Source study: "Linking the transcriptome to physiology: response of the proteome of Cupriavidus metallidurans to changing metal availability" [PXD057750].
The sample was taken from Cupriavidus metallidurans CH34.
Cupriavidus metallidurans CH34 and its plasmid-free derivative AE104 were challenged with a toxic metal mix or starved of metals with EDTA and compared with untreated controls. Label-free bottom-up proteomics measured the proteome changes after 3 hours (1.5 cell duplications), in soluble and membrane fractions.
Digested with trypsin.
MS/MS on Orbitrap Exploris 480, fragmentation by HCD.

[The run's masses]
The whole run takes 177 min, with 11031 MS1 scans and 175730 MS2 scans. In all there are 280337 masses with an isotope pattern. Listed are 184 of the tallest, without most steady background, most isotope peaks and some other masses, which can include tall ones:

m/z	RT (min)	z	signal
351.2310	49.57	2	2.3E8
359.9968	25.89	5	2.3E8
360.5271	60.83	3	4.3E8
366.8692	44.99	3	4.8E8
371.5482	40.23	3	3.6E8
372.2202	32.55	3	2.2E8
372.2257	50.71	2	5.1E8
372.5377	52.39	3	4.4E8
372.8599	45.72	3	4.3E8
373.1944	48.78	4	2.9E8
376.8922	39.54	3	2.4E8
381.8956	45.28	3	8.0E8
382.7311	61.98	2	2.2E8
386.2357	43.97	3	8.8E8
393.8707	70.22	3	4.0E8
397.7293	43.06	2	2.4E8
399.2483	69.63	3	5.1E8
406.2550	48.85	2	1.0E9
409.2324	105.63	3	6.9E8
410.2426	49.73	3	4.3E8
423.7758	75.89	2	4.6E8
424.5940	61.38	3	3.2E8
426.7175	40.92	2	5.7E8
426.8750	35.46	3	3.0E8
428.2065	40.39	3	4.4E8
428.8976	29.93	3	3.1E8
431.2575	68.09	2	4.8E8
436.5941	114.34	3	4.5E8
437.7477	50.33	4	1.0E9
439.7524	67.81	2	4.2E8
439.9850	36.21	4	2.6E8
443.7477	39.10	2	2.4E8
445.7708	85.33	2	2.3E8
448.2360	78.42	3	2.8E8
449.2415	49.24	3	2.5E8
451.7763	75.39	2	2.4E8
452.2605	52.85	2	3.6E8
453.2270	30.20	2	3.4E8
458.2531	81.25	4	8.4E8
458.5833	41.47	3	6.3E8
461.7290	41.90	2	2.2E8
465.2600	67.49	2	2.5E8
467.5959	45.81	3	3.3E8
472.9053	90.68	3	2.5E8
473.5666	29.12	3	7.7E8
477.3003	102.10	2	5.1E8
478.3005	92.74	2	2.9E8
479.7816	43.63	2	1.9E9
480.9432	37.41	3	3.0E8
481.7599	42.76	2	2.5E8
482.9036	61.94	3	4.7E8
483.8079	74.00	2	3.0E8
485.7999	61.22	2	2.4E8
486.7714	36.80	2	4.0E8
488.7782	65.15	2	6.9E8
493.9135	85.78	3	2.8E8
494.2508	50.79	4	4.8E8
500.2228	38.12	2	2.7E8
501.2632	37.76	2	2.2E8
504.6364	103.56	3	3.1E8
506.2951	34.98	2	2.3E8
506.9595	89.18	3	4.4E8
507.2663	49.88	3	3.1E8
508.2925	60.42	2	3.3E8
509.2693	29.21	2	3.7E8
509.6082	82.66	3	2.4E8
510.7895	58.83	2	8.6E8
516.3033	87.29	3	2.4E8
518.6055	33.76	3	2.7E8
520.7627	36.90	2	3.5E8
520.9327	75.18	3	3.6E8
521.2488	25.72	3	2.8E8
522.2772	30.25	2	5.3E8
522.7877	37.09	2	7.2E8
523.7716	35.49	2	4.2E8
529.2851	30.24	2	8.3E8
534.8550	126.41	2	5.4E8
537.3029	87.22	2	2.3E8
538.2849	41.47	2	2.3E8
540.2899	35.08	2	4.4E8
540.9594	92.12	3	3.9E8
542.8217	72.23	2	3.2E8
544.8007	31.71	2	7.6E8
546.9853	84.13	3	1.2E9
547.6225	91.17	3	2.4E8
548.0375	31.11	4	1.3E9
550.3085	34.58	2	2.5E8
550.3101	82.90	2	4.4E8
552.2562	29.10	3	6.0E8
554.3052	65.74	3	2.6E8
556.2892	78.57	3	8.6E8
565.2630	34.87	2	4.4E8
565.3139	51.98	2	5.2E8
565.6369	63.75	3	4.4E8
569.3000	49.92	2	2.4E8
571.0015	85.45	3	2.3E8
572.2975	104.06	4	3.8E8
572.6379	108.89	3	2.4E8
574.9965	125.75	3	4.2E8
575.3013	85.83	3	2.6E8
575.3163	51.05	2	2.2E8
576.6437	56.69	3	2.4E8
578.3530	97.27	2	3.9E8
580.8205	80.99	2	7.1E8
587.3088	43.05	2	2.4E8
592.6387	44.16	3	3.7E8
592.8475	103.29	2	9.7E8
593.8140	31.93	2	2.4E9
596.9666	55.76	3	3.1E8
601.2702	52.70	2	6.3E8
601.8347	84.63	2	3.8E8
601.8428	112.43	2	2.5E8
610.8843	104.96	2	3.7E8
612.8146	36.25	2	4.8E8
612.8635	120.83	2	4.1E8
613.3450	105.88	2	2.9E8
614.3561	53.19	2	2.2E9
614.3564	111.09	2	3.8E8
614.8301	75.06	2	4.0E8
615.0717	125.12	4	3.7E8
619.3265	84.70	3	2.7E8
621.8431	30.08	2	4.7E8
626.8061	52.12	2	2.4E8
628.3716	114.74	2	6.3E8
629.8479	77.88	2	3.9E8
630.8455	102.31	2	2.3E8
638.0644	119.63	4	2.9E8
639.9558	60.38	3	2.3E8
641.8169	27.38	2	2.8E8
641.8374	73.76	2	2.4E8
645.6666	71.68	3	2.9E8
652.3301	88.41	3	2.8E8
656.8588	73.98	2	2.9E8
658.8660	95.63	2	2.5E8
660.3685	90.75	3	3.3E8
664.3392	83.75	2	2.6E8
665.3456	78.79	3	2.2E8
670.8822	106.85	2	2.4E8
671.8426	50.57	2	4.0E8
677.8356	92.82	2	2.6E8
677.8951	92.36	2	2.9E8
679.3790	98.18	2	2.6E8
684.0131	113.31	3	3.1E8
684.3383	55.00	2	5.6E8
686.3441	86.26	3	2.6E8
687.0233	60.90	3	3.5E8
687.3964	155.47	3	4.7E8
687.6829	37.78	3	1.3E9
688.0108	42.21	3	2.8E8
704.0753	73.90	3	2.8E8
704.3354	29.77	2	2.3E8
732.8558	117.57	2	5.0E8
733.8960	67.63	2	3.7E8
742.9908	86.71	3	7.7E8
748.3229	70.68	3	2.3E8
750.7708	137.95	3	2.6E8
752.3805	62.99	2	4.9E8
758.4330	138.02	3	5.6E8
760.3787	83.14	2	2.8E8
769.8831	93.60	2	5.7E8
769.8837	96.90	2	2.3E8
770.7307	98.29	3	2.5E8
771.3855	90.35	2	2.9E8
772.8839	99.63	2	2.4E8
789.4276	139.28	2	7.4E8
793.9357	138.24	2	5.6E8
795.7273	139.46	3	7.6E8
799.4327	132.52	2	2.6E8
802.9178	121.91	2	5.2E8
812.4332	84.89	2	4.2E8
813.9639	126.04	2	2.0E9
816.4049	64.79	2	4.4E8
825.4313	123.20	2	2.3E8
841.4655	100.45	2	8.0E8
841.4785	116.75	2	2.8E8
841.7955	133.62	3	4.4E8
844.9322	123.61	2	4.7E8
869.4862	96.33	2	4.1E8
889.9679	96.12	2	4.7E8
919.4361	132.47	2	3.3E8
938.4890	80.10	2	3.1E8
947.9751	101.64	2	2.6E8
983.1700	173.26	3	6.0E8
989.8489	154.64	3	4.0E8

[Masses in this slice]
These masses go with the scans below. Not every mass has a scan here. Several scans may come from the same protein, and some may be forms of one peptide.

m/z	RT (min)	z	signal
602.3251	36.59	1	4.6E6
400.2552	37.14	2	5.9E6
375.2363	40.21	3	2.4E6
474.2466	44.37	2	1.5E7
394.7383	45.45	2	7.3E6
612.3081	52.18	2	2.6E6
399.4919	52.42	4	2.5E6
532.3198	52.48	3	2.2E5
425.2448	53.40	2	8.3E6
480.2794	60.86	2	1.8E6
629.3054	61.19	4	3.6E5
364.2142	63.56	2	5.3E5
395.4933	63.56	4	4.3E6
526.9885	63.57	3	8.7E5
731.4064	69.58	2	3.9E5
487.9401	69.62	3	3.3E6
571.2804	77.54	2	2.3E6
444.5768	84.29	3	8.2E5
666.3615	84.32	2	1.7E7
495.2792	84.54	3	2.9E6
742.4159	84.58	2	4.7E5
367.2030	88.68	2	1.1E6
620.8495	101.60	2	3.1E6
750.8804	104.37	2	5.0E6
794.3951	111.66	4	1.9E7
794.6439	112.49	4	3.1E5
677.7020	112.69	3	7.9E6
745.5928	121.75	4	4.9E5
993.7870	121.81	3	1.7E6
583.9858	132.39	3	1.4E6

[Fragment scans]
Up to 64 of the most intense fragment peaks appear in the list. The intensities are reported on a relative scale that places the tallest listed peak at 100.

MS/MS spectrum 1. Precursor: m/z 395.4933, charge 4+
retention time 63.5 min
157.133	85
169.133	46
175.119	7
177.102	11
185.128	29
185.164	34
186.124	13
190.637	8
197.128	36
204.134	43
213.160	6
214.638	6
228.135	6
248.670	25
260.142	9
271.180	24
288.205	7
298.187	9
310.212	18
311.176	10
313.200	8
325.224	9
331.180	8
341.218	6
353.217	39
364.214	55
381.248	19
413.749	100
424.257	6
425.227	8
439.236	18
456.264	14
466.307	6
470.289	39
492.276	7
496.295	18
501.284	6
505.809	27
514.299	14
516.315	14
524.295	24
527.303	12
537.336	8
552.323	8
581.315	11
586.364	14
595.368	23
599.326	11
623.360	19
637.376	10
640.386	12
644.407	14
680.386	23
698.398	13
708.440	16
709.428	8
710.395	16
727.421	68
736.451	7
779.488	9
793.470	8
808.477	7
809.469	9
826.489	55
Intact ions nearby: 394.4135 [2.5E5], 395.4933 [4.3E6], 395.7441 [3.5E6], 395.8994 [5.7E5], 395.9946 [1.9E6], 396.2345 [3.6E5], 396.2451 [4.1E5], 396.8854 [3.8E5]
Assigned peaks:
- y2 +GK, 204.134
- y5 +PNV, 514.299
- y7 +GR, 727.421
- y7^2, 364.214
- y8 +V, 826.489
- y8^2, 413.749
- y9^2 +L, 470.289
- y10^2 +A, 505.809
- b2 +MK, 260.142
- b4 +PV, 456.264
- b6 +IA, 640.386
- y2-H2O, 186.124
- y7-NH3, 710.395
- y8-NH3, 809.469
- b4-NH3, 439.236
- b5-NH3, 552.323
- b6-NH3, 623.360
- internal-IA-CO, 157.133
- internal-PV-CO, 169.133
- internal-IA, 185.128
- internal-VI-CO, 185.164
- internal-PV, 197.128
- internal-VI, 213.160
- internal-PVI, 310.212
- internal-VGR, 313.200
- internal-KPV, 325.224
- internal-ALVG, 341.218
- internal-PVIA, 381.248
- internal-GRPN, 425.227
Peptide call: MKPVIALVGRPNVGK, probability 0.99

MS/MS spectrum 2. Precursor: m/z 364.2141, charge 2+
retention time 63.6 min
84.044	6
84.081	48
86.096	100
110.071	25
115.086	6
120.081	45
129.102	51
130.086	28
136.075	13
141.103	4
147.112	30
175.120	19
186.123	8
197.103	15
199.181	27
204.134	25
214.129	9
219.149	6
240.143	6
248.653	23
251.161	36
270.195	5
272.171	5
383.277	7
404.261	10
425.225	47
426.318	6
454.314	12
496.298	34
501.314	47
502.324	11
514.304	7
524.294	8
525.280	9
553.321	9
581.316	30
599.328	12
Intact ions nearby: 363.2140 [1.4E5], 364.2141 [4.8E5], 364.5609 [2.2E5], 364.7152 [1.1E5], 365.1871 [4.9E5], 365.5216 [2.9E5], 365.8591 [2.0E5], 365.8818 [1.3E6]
Assigned peaks:
- y1 +K, 147.112
- y2 +G, 204.134
- y5 +PNV, 514.304
- b2 +GR, 214.129
- b4 +PN, 425.225
- b5 +V, 524.294
- b6 +G, 581.316
- y1-H2O, 129.102
- y1-NH3, 130.086
- y2-H2O, 186.123
- b2-NH3, 197.103
- a5, 496.298
- a6, 553.321
- imm. K-NH3, 84.081
Peptide call: GRPNVGK, probability 0.95

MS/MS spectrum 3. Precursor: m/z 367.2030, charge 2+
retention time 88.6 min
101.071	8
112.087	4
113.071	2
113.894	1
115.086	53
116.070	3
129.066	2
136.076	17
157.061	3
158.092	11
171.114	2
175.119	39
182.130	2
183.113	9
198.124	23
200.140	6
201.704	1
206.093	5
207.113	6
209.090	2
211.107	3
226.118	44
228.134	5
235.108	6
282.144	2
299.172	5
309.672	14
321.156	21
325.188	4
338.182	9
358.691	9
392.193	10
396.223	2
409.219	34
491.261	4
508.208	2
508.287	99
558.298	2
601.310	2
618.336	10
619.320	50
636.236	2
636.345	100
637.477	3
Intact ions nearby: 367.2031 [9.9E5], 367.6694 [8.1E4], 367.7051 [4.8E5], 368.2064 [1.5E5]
Assigned peaks: no ion series assigned
Peptide call: no reliable match

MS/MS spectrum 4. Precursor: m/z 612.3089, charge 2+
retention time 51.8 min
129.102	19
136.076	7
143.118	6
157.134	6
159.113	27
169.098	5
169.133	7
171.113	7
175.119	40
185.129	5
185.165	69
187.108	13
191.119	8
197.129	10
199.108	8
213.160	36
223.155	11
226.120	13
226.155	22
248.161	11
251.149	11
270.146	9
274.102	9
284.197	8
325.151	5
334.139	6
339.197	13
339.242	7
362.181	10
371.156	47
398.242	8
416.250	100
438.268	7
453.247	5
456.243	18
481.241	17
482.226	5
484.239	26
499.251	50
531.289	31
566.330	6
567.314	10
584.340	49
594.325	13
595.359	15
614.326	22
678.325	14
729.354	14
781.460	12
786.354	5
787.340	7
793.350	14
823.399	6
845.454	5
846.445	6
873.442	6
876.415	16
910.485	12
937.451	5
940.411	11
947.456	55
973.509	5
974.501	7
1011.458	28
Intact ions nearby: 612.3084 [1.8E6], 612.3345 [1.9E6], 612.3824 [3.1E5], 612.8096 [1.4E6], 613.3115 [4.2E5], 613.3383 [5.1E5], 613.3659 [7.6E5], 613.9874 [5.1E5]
Assigned peaks:
- y1 +R, 175.119
- y5, 531.289
- y6 +M[+15.9949], 678.325
- y7 +D, 793.350
- y8 +F, 940.411
- y9 +A, 1011.458
- b2 +VI, 213.160
- b3 +A, 284.197
- y6-CH4SO, 614.326
- y7-CH4SO, 729.354
- y8-CH4SO, 876.415
- y9-CH4SO, 947.456
- a2, 185.165
- internal-AFD, 334.139
Peptide call: VIAFDM[+15.9949]PGTTR, probability 0.99

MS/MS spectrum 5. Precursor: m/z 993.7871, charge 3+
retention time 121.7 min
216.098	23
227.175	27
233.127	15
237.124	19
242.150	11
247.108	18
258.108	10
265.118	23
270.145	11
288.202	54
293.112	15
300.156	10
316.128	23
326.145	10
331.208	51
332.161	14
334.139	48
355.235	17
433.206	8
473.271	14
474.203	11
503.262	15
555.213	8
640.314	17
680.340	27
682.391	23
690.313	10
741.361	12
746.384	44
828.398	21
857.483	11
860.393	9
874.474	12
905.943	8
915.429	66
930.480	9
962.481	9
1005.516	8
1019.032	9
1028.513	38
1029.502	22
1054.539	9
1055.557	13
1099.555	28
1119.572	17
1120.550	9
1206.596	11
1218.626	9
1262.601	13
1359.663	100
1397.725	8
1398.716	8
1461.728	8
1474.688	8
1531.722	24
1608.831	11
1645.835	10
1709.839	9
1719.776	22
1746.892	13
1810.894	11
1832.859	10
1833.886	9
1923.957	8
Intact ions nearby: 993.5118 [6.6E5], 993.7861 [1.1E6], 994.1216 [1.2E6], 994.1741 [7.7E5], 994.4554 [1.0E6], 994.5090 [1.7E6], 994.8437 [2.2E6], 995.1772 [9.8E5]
Assigned peaks:
- y3 +GVR, 331.208
- y5 +GD, 503.262
- y6 +H, 640.314
- y7 +T, 741.361
- y8 +S, 828.398
- y9 +S, 915.429
- y10 +I, 1028.513
- y11 +A, 1099.555
- y12 +Y, 1262.601
- y13 +P, 1359.663
- y13^2, 680.340
- y14 +D, 1474.688
- y15 +G, 1531.722
- y17 +GM, 1719.776
- y17^2, 860.393
- y18 +L, 1832.859
- b2 +YT, 265.118
- b2-H2O, 247.108
- b3-H2O, 334.139
- b4-H2O, 433.206
- b7-H2O, 690.313
- a2, 237.124
- internal-VAA, 242.150
- internal-AAD, 258.108
- internal-YE, 293.112
- internal-ELG, 300.156
- internal-STH, 326.145
- internal-PYA, 332.161
Peptide call: YTSVAADFYELGMGDPYAISSTHGDGVR, probability 0.99

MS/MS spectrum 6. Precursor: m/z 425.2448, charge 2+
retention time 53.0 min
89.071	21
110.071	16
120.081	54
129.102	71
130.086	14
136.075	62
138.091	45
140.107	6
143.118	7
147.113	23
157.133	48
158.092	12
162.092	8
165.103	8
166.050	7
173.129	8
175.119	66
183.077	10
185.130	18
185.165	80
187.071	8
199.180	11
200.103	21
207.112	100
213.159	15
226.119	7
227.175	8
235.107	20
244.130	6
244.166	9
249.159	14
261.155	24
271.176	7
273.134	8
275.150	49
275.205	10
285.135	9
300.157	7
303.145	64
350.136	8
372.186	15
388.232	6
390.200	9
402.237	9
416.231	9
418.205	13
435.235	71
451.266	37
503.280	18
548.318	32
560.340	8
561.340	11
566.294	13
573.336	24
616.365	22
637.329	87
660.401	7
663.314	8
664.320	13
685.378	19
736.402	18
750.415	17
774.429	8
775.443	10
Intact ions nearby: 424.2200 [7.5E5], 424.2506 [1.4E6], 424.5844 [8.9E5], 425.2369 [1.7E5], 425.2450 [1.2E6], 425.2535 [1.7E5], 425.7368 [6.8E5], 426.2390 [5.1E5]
Assigned peaks:
- y1 +R, 175.119
- y3 +YL, 451.266
- y4 +D, 566.294
- y5 +A, 637.329
- y6 +I, 750.415
- b2 +VI, 213.159
- y1-NH3, 158.092
- y2-NH3, 271.176
- a2, 185.165
- internal-IAD, 300.157
- internal-ADY, 350.136
- imm. Y, 136.075
Peptide call: VIADYLR, probability 0.90

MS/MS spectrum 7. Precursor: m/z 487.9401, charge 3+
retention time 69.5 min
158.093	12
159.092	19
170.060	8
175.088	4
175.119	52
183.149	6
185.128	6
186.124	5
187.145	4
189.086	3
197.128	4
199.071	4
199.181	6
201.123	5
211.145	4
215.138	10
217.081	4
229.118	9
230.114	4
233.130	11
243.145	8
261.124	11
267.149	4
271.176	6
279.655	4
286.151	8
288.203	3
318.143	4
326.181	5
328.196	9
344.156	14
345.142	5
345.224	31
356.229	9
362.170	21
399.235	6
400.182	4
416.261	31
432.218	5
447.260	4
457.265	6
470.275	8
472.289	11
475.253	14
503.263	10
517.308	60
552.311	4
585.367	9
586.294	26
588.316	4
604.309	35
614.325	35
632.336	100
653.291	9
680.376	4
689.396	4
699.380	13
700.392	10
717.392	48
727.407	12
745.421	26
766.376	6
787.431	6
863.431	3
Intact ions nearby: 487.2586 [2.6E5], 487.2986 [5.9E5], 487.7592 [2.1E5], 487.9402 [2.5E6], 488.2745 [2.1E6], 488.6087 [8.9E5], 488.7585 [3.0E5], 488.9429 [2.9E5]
Assigned peaks:
- y1 +R, 175.119
- y2 +L, 288.203
- y3 +G, 345.224
- y4 +A, 416.261
- y5 +T, 517.308
- y6 +D, 632.336
- y7 +I, 745.421
- b3 +GGK, 243.145
- b5 +PY, 503.263
- b6 +T, 604.309
- b7 +L, 717.392
- y1-NH3, 158.093
- y2-NH3, 271.176
- y3-NH3, 328.196
- y4-NH3, 399.235
- y6-H2O, 614.325
- y7-H2O, 727.407
- b6-H2O, 586.294
- b7-H2O, 699.380
- a7, 689.396
- internal-GK, 186.124
- internal-TL-CO, 187.145
- internal-DT-CO, 189.086
- internal-TL-H2O, 197.128
- internal-DT-H2O, 199.071
- internal-ID-CO, 201.123
- internal-TL, 215.138
- internal-DT, 217.081
- internal-ID, 229.118
- internal-TAG, 230.114
- internal-PY-CO, 233.130
- internal-PY, 261.124
- internal-DTAG, 345.142
- internal-PYT, 362.170
- internal-PYTL, 475.253
Peptide call: GGKPYTLIDTAGLR, probability 0.99

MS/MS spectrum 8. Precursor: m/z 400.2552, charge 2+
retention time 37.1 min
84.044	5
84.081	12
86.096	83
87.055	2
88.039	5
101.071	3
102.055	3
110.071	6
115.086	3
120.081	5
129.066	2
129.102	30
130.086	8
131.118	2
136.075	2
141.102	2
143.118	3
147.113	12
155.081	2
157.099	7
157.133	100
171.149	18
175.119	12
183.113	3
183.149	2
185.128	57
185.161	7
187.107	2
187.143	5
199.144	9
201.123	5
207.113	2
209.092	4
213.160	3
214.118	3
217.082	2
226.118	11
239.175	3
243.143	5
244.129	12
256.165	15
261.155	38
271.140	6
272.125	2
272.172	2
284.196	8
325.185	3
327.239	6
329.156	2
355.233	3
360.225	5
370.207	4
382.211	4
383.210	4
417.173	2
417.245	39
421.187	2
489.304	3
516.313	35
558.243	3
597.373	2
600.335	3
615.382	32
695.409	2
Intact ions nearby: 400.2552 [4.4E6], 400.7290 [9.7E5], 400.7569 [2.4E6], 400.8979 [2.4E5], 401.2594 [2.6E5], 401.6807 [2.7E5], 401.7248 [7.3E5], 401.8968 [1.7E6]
Assigned peaks:
- y1 +K, 147.113
- y2 +N, 261.155
- y3 +V, 360.225
- y4 +G, 417.245
- y5 +V, 516.313
- y6 +V, 615.382
- b2 +AL, 185.128
- b3 +V, 284.196
- y1-H2O, 129.102
- y1-NH3, 130.086
- y2-H2O, 243.143
- y2-NH3, 244.129
- a2, 157.133
- internal-VG, 157.099
- internal-VV-CO, 171.149
- internal-VV, 199.144
- internal-LV, 213.160
- internal-VN, 214.118
- internal-VVG, 256.165
- internal-GVN, 271.140
- internal-VVGV, 355.233
- internal-VGVN, 370.207
- imm. K-NH3, 84.081
- imm. L/I, 86.096
- imm. N, 87.055
Peptide call: ALVVGVNK, probability 0.99

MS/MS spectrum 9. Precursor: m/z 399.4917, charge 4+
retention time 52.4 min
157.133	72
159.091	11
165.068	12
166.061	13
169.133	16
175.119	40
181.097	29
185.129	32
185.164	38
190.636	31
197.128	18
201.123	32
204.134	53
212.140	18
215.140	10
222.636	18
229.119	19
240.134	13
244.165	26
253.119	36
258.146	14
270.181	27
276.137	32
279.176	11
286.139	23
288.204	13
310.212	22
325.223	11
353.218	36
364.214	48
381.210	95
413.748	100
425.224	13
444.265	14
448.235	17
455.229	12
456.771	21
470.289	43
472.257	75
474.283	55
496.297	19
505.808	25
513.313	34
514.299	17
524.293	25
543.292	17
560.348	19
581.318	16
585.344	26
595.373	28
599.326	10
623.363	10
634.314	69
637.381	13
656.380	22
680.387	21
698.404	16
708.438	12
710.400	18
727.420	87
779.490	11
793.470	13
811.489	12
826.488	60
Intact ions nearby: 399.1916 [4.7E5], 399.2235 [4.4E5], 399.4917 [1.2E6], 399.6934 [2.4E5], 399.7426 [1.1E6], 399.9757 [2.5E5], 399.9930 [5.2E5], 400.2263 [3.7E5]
Against scan 1, the neutral mass is about 15.99 Da heavier. Shared peaks include scan 1's y2, y5, y7, y7^2, y8, y8^2, y9^2 and y10^2. Moved by the same mass: scan 1's b2 to 276.137, b4 to 472.257, b6 to 656.380.
Assigned peaks:
- y2 +GK, 204.134
- y5 +PNV, 514.299
- y7 +GR, 727.420
- y7^2, 364.214
- y8 +V, 826.488
- y8^2, 413.748
- y9^2 +L, 470.289
- y10^2 +A, 505.808
- b2 +M[+15.9949]K, 276.137
- b4 +PV, 472.257
- b5 +I, 585.344
- b6 +A, 656.380
- y7-NH3, 710.400
- b2-CH4SO, 212.140
- b4-NH3, 455.229
- a4, 444.265
- internal-LVG, 270.181
- internal-PVI, 310.212
- internal-KPV, 325.223
- internal-GRPN, 425.224
Peptide call: M[+15.9949]KPVIALVGRPNVGK, probability 0.99

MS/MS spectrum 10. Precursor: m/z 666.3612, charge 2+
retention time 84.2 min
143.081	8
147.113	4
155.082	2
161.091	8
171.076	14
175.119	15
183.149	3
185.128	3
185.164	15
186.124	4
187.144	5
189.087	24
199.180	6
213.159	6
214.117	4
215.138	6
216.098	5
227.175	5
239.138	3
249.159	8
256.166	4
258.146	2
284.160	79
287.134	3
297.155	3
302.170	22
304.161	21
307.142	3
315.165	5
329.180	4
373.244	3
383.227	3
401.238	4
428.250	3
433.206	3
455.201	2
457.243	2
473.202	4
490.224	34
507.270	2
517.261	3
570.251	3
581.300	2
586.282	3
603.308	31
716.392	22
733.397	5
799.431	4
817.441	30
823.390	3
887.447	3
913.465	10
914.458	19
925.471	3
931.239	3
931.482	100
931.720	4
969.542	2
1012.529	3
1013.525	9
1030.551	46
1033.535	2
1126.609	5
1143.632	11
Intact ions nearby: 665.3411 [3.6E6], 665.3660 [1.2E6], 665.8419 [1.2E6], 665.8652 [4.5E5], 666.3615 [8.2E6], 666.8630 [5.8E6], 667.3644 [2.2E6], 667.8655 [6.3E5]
Assigned peaks:
- y1 +R, 175.119
- y2 +E, 304.161
- y3 +E, 433.206
- y4 +G, 490.224
- y5 +I, 603.308
- y6 +L, 716.392
- y7 +T, 817.441
- y8 +N, 931.482
- y9 +V, 1030.551
- y10 +L, 1143.632
- b2 +ST, 189.087
- b3 +L, 302.170
- b4 +V, 401.238
- y2-NH3, 287.134
- y4-NH3, 473.202
- y5-NH3, 586.282
- y7-H2O, 799.431
- y8-H2O, 913.465
- y8-NH3, 914.458
- y8-H2O^2, 457.243
- y9-NH3, 1013.525
- y9-NH3^2, 507.270
- y10-NH3, 1126.609
- b2-H2O, 171.076
- b3-H2O, 284.160
- b4-H2O, 383.227
- a2, 161.091
- a4, 373.244
- internal-LV-CO, 185.164
- internal-VN-CO, 186.124
- internal-TL-CO, 187.144
- internal-LI-CO, 199.180
- internal-LV, 213.159
- internal-VN, 214.117
- internal-TL, 215.138
- internal-NT, 216.098
- internal-LI, 227.175
- internal-VNT-H2O, 297.155
- internal-VNT, 315.165
- internal-NTL, 329.180
- internal-TLVN, 428.250
Peptide call: STLVNTLIGEER, probability 0.99

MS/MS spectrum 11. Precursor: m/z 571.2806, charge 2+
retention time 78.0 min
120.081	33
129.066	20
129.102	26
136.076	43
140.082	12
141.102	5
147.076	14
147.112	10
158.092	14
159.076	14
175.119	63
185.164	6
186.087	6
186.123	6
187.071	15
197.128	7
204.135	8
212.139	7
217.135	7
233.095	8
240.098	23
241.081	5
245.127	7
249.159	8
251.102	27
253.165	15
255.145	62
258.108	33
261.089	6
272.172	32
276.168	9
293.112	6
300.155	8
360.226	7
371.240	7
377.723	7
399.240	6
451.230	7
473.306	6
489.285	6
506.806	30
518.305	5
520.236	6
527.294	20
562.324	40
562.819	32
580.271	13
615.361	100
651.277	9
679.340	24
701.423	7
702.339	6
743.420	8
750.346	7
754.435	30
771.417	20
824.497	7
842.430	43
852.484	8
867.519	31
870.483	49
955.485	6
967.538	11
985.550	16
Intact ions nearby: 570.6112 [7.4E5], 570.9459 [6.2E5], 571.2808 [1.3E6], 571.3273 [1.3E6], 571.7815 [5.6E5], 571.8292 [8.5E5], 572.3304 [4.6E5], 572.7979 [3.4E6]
Assigned peaks:
- y1 +R, 175.119
- y3 +FE, 451.230
- y4 +E, 580.271
- y5 +V, 679.340
- y7 +IY, 955.485
- b2 +DA, 187.071
- b3 +I, 300.155
- y1-NH3, 158.092
- a2, 159.076
- imm. F, 120.081
- imm. Y, 136.076
Peptide call: DAIYVEFER, probability 0.99

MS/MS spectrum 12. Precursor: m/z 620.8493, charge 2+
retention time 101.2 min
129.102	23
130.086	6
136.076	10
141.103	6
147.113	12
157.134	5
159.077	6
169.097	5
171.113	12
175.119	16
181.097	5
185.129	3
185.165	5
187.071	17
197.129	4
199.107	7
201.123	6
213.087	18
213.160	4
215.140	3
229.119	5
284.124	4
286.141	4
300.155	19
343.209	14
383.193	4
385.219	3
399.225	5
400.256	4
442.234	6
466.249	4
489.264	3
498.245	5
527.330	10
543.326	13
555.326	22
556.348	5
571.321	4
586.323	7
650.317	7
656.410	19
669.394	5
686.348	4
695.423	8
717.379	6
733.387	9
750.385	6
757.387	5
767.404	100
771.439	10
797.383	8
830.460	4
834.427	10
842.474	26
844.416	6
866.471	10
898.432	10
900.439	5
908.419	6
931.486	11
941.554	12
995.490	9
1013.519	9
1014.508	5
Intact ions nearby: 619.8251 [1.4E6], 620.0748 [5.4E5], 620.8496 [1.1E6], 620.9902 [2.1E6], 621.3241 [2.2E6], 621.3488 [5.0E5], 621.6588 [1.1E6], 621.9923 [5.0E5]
Assigned peaks:
- y1 +R, 175.119
- y5, 543.326
- y6 +L, 656.410
- y7 +D, 771.439
- y8 +A, 842.474
- b2 +DA, 187.071
- b3 +L, 300.155
- b4 +V, 399.225
- a2, 159.077
- internal-VAD, 286.141
- internal-DLPG, 383.193
Peptide call: DALVADLPGLTR, probability 0.99

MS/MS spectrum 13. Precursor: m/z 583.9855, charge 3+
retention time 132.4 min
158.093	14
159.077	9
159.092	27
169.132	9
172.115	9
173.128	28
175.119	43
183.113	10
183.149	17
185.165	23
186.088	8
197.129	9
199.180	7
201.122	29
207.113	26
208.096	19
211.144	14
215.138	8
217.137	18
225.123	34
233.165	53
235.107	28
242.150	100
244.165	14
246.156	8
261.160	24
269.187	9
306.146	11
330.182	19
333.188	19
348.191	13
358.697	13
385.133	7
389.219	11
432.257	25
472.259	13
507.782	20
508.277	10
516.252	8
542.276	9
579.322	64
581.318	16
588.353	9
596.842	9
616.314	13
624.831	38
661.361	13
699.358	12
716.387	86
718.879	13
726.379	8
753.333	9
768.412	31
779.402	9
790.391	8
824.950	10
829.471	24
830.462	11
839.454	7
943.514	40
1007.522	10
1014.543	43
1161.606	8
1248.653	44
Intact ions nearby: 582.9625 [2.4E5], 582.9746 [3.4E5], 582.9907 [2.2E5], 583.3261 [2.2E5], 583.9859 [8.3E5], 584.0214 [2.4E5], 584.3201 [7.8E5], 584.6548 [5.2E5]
Assigned peaks:
- y1 +R, 175.119
- y2 +A, 246.156
- y3 +S, 333.188
- y4 +V, 432.257
- y5 +F, 579.322
- y6 +H, 716.387
- y6^2, 358.697
- y7 +I, 829.471
- y8 +N, 943.514
- y8^2, 472.259
- y9 +A, 1014.543
- y9^2, 507.782
- y10 +F, 1161.606
- y10^2, 581.318
- y11 +S, 1248.653
- y11^2, 624.831
- b2 +LQ, 242.150
- b3 +F, 389.219
- y1-NH3, 158.093
- y6-NH3, 699.358
- y11-NH3^2, 616.314
- b2-NH3, 225.123
- b14-H2O^2, 779.402
- internal-SA, 159.077
- internal-LS-CO, 173.128
- internal-LS-H2O, 183.113
- internal-AN, 186.088
- internal-LS, 201.122
- internal-SF-CO, 207.113
- internal-FL-CO, 233.165
- internal-SF, 235.107
- internal-FL, 261.160
- internal-SFA, 306.146
- internal-FLS-H2O, 330.182
- internal-FLS, 348.191
Peptide call: LQFLSFANIHFVSAR, probability 0.99

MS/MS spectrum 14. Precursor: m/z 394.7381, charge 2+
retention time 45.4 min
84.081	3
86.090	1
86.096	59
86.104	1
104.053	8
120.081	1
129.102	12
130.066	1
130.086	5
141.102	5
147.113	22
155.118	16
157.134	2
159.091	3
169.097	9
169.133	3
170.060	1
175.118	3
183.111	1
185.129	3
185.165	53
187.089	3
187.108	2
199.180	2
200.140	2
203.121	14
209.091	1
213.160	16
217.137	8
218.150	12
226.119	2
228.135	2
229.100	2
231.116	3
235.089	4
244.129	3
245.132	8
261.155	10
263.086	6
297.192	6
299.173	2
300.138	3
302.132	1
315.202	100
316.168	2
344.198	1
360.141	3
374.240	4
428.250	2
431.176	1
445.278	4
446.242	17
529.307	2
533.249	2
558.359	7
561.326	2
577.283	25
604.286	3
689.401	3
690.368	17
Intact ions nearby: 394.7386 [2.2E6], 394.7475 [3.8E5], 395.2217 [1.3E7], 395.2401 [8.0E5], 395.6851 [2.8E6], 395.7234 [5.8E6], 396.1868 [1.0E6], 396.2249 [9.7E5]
Assigned peaks:
- y1 +K, 147.113
- y2 +N, 261.155
- y3 +I, 374.240
- y4 +A, 445.278
- y5 +L, 558.359
- y6 +M, 689.401
- b2 +VM, 231.116
- b3 +L, 344.198
- y1-H2O, 129.102
- y1-NH3, 130.086
- y2-NH3, 244.129
- y4-NH3, 428.250
- a2, 203.121
- internal-AIN, 299.173
- internal-MLA, 316.168
- imm. K-NH3, 84.081
- imm. L/I, 86.096
- imm. M, 104.053
Peptide call: VMLAINK, probability 0.99
Further peaks fit a co-eluting peptide: VLMMPAK/2 at m/z 395.22, with b2 213.160, y2 218.150, y3 315.202, y4 446.242, y5 577.283, y6 690.368

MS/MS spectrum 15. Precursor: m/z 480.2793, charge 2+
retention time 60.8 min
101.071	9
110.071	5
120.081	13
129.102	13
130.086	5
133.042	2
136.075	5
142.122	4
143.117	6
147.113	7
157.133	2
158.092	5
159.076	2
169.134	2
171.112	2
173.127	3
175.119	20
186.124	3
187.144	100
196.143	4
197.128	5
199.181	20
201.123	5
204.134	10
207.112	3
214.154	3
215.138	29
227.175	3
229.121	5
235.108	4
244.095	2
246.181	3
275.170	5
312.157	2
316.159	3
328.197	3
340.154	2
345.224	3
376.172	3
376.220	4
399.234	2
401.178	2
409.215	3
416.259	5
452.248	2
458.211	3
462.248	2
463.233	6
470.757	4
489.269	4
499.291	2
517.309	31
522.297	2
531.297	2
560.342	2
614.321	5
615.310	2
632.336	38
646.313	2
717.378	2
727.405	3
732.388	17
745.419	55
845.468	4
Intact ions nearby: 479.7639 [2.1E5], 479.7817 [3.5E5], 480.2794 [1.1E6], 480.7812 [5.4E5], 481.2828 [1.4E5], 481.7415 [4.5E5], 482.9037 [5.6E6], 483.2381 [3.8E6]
Against scan 7, this peptide measures about 502.25 Da lighter. Shared peaks include scan 7's y1, y3, y4, y5, y6 and y7. Shifted by that mass: scan 7's b7 to 215.138 (b2 here).
Assigned peaks:
- y1 +R, 175.119
- y3 +GL, 345.224
- y4 +A, 416.259
- y5 +T, 517.309
- y6 +D, 632.336
- y7 +I, 745.419
- b2 +TL, 215.138
- y1-NH3, 158.092
- y3-NH3, 328.197
- y4-NH3, 399.234
- y6-H2O, 614.321
- y6-NH3, 615.310
- y7-H2O, 727.405
- b2-H2O, 197.128
- a2, 187.144
- internal-GL-CO, 143.117
- internal-GL, 171.112
- internal-LI-CO, 199.181
- internal-LI, 227.175
Peptide call: TLIDTAGLR, probability 0.99

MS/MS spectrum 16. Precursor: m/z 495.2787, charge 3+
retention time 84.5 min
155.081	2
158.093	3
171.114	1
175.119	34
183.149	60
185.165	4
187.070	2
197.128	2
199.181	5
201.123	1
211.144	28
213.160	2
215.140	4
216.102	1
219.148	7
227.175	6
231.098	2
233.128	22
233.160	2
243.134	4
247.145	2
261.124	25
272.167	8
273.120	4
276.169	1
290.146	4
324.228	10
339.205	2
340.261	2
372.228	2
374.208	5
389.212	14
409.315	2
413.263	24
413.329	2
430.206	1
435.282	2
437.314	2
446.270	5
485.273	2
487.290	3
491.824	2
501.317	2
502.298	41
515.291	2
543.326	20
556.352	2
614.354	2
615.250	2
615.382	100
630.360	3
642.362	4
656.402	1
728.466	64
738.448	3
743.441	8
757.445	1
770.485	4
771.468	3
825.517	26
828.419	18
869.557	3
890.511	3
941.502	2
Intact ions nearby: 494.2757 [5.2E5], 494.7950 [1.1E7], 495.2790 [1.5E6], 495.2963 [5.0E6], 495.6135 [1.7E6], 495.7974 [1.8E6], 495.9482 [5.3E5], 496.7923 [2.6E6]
Relative to scan 12, the neutral mass is about 243.13 Da heavier. Shared peaks include that scan's y1, y5 and y6. Shifted by that mass: scan 12's b2 to 430.206 (b4 here), b4 to 642.362 (b6 here).
Assigned peaks:
- y1 +R, 175.119
- y2 +T, 276.169
- y4 +GL, 446.270
- y5 +P, 543.326
- y5^2, 272.167
- y6 +L, 656.402
- b4, 430.206
- b6 +LV, 642.362
- b8 +AD, 828.419
- b9 +L, 941.502
- y1-NH3, 158.093
- y3-NH3, 372.228
Peptide call: SRDALVADLPGLTR, probability 0.99
Further peaks fit a co-eluting peptide: YPILLVDR/2 at m/z 494.79, with b2 261.124, y2 290.146, b3 374.208, y3 389.212, b4 487.290, y4 502.298, y5 615.382, y6 728.466, y7 825.517

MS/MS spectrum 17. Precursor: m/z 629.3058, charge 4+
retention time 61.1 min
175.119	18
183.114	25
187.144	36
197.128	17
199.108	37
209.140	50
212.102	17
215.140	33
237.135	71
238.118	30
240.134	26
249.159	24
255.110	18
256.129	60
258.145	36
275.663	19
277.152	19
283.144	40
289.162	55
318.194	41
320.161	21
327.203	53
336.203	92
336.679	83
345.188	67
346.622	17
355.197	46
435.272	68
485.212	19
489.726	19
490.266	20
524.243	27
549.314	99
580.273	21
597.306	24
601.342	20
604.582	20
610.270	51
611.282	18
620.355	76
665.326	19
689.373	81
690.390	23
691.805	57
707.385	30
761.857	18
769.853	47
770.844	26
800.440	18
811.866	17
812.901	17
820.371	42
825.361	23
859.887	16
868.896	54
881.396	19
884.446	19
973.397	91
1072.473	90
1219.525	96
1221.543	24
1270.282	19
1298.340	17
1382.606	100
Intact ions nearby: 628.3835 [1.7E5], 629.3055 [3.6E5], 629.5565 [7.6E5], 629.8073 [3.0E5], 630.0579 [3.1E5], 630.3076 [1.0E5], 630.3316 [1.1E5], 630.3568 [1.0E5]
Assigned peaks: no ion series assigned
Peptide call: unassigned

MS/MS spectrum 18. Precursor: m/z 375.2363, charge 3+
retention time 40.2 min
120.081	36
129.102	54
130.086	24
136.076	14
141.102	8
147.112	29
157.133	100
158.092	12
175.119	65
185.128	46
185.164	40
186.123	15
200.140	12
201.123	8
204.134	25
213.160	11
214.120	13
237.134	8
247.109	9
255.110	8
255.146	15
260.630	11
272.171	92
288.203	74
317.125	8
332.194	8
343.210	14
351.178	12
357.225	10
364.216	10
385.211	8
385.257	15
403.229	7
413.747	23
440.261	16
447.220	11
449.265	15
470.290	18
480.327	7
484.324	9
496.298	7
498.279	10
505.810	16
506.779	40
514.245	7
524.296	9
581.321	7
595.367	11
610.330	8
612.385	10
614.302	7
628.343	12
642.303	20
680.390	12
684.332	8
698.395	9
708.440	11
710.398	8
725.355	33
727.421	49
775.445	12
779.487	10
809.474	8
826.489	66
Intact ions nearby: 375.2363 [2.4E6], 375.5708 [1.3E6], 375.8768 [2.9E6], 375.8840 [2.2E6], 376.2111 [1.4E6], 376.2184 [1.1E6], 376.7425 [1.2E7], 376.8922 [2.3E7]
Assigned peaks:
- y1 +K, 147.112
- y2 +G, 204.134
- y7, 727.421
- y7^2, 364.216
- y8 +V, 826.489
- y8^2, 413.747
- y9^2 +I, 470.290
- y10^2 +A, 505.810
- b2 +IA, 185.128
- y1-H2O, 129.102
- y1-NH3, 130.086
- y2-H2O, 186.123
- y7-NH3, 710.398
- a2, 157.133
Peptide call: IAIVGRPNVGK, probability 0.50; alternatively IALVGRPNVGK, probability 0.50
The sequence fits with Ile and with Leu.

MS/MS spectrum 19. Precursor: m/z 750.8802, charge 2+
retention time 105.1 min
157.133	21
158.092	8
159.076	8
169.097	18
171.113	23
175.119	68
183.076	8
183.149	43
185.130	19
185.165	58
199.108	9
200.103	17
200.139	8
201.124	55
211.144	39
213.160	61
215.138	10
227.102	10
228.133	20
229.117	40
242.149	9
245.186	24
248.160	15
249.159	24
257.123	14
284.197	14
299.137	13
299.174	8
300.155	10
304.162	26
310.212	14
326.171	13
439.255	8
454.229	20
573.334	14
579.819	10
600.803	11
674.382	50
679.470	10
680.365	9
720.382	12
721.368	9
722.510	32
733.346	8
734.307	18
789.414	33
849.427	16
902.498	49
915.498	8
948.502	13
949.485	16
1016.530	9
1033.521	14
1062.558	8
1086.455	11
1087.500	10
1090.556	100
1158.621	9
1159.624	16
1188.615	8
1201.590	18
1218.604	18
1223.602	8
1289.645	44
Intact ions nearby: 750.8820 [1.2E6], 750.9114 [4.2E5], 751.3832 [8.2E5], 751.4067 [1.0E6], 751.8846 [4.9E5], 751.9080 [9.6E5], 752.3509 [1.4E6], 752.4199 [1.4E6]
Assigned peaks: no ion series assigned
Peptide call: unidentified

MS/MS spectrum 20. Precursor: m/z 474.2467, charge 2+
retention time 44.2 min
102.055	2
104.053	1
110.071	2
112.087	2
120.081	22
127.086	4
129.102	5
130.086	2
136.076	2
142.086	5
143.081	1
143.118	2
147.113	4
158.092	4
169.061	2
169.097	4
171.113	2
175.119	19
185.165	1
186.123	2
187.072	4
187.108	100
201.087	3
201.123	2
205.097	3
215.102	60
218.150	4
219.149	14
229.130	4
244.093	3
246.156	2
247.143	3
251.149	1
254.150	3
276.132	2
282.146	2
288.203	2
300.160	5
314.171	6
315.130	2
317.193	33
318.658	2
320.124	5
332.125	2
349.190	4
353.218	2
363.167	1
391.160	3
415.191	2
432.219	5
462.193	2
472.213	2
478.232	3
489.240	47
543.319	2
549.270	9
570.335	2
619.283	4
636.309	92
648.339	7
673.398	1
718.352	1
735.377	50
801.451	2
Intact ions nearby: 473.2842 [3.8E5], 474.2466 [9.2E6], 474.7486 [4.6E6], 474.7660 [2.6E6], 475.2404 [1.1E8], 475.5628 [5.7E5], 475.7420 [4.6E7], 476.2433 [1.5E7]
Assigned peaks:
- y1 +K, 147.113
- y2 +A, 218.150
- y3 +M, 349.190
- y4 +E, 478.232
- y5 +A, 549.270
- y6 +V, 648.339
- b2 +EG, 187.072
- y1-H2O, 129.102
- y1-NH3, 130.086
- y2-NH3, 201.123
- b2-H2O, 169.061
- b3-H2O, 282.146
- a1, 102.055
- imm. M, 104.053
Peptide call: EGIVAEMAK, probability 0.90
Further peaks fit a co-eluting peptide: DVVFGDAAR/2 at m/z 475.24, with y1 175.119, b2 215.102, y2 246.156, b3 314.171, y3 317.193, y4 432.219, y5 489.240, y6 636.309, y7 735.377

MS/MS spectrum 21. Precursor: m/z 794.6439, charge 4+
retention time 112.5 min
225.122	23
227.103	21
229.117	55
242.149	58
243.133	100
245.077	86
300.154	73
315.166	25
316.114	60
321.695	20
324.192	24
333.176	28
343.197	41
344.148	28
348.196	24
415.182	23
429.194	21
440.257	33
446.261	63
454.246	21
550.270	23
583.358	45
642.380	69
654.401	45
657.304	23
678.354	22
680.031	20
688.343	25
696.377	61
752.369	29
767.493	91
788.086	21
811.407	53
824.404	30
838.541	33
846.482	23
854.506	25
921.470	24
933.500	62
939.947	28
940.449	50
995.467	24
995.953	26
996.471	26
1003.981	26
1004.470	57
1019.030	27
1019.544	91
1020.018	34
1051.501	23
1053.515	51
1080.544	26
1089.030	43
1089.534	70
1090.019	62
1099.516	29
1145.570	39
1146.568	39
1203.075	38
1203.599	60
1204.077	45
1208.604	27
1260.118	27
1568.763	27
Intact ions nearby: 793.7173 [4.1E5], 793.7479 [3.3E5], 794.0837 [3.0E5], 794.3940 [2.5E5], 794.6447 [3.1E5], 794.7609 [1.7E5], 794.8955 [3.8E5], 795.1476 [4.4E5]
Assigned peaks:
- y4, 440.257
- y7 +AGQ, 696.377
- y8 +D, 811.407
- y9 +E, 940.449
- y17^2, 939.947
- y18^2 +Q, 1003.981
- y19^2 +V, 1053.515
- y20^2 +A, 1089.030
- y21^2 +L, 1145.570
- y22^2 +D, 1203.075
- b2 +EL, 243.133
- b6, 657.304
- y10-NH3, 1051.501
- y18-NH3^2, 995.467
- b2-H2O, 225.122
- b3-H2O, 324.192
- b7-H2O, 752.369
- internal-ALD, 300.154
- internal-DEA, 316.114
- internal-VDEA, 415.182
- internal-DEAL, 429.194
- y20^2 M+1, 1089.534
Peptide call: ELVDEALDLAVQERPELADQEDAGQHGVK selected as M+1, probability 0.90

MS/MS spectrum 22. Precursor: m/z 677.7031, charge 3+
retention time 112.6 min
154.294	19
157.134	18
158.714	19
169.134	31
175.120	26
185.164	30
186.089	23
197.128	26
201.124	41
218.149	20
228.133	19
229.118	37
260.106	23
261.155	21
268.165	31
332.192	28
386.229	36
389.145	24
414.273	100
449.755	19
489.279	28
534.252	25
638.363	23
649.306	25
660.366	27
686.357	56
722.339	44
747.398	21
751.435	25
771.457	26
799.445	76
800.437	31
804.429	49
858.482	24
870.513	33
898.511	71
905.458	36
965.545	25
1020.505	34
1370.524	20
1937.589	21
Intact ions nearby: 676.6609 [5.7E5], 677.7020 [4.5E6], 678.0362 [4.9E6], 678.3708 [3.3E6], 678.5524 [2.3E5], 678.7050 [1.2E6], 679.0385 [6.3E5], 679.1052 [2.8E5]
Assigned peaks:
- y2 +AK, 218.149
- y4 +PV, 414.273
- y7 +GFE, 747.398
- y8 +G, 804.429
- y9 +T, 905.458
- y10 +D, 1020.505
- b6, 686.357
- b7 +I, 799.445
- b8 +V, 898.511
- b8^2, 449.755
- y2-NH3, 201.124
- a8, 870.513
- internal-PVA, 268.165
Peptide call: IGDRPFIVIDTGGFEPVAK, probability 0.99

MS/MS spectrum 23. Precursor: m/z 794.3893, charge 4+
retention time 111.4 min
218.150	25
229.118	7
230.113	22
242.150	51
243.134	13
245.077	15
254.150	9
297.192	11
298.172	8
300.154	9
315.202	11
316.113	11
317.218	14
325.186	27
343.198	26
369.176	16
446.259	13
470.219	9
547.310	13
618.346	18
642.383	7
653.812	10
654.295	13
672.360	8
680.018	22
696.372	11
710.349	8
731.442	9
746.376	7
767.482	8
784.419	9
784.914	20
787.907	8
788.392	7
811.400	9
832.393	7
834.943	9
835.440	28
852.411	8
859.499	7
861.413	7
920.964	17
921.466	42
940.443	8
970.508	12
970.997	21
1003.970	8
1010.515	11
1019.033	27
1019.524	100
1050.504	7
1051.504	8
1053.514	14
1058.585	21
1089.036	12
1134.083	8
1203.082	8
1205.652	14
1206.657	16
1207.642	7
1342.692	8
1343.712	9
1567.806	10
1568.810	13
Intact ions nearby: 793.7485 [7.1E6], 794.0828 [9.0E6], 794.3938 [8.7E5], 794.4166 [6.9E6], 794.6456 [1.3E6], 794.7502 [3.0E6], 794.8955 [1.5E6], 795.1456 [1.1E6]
Assigned peaks:
- y7, 696.372
- y8 +D, 811.400
- y9 +E, 940.443
- y18^2, 1003.970
- y19^2 +V, 1053.514
- y20^2 +A, 1089.036
- y22^2 +DL, 1203.082
- b2 +EL, 243.134
- y10-H2O, 1050.504
- y10-H2O M+1, 1051.504
Peptide call: ELVDEALDLAVQERPELADQEDAGQHGVK, probability 0.90
Further peaks fit a co-eluting peptide: LGATPVGDTPQHFAQQIATEVAK/3 at m/z 793.75, with y2 218.150, b3 242.150, y3 317.218, b4 343.198, y4 446.259, y6 618.346, y10 1058.585, y11 1205.652, y14 1567.806

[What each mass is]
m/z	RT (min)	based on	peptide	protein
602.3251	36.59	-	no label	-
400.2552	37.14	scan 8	ALVVGVNK	der
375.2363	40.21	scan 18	IAIVGRPNVGK (I or L uncertain)	der
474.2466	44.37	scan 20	EGIVAEMAK	der
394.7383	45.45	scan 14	VMLAINK	der
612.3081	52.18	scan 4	VIAFDM[+15.9949]PGTTR	der
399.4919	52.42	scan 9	M[+15.9949]KPVIALVGRPNVGK	der
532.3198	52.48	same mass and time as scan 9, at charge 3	M[+15.9949]KPVIALVGRPNVGK	der
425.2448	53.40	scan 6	VIADYLR	der
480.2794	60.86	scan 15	TLIDTAGLR	der
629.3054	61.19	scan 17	no label	-
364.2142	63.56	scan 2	GRPNVGK	der
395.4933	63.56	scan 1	MKPVIALVGRPNVGK	der
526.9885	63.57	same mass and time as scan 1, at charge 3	MKPVIALVGRPNVGK	der
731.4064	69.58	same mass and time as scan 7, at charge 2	GGKPYTLIDTAGLR	der
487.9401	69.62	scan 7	GGKPYTLIDTAGLR	der
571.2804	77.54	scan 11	DAIYVEFER	der
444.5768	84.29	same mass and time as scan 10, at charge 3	STLVNTLIGEER	der
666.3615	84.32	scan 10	STLVNTLIGEER	der
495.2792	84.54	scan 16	SRDALVADLPGLTR	der
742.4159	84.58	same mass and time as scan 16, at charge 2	SRDALVADLPGLTR	der
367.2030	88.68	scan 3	no label	-
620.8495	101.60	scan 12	DALVADLPGLTR	der
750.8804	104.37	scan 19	no label	-
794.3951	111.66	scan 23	ELVDEALDLAVQERPELADQEDAGQHGVK	der
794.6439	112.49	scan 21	ELVDEALDLAVQERPELADQEDAGQHGVK selected as M+1	der
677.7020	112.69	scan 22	IGDRPFIVIDTGGFEPVAK	der
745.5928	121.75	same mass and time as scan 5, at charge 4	YTSVAADFYELGMGDPYAISSTHGDGVR	der
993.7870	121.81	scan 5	YTSVAADFYELGMGDPYAISSTHGDGVR	der
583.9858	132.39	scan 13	LQFLSFANIHFVSAR	der

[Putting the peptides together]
- Scans 1, 2, 4, 5, 6, 7, 8, 9, 10, 11, 12, 13, 14, 15, 16, 18, 20, 21, 22 and 23: 18 peptides of GTPase Der (der, Q1LLJ5). These scans cover residues 1-15, 25-38, 47-74, 102-108, 114-120, 126-182, 194-239, 293-300 and 320-334 of its 447 residues.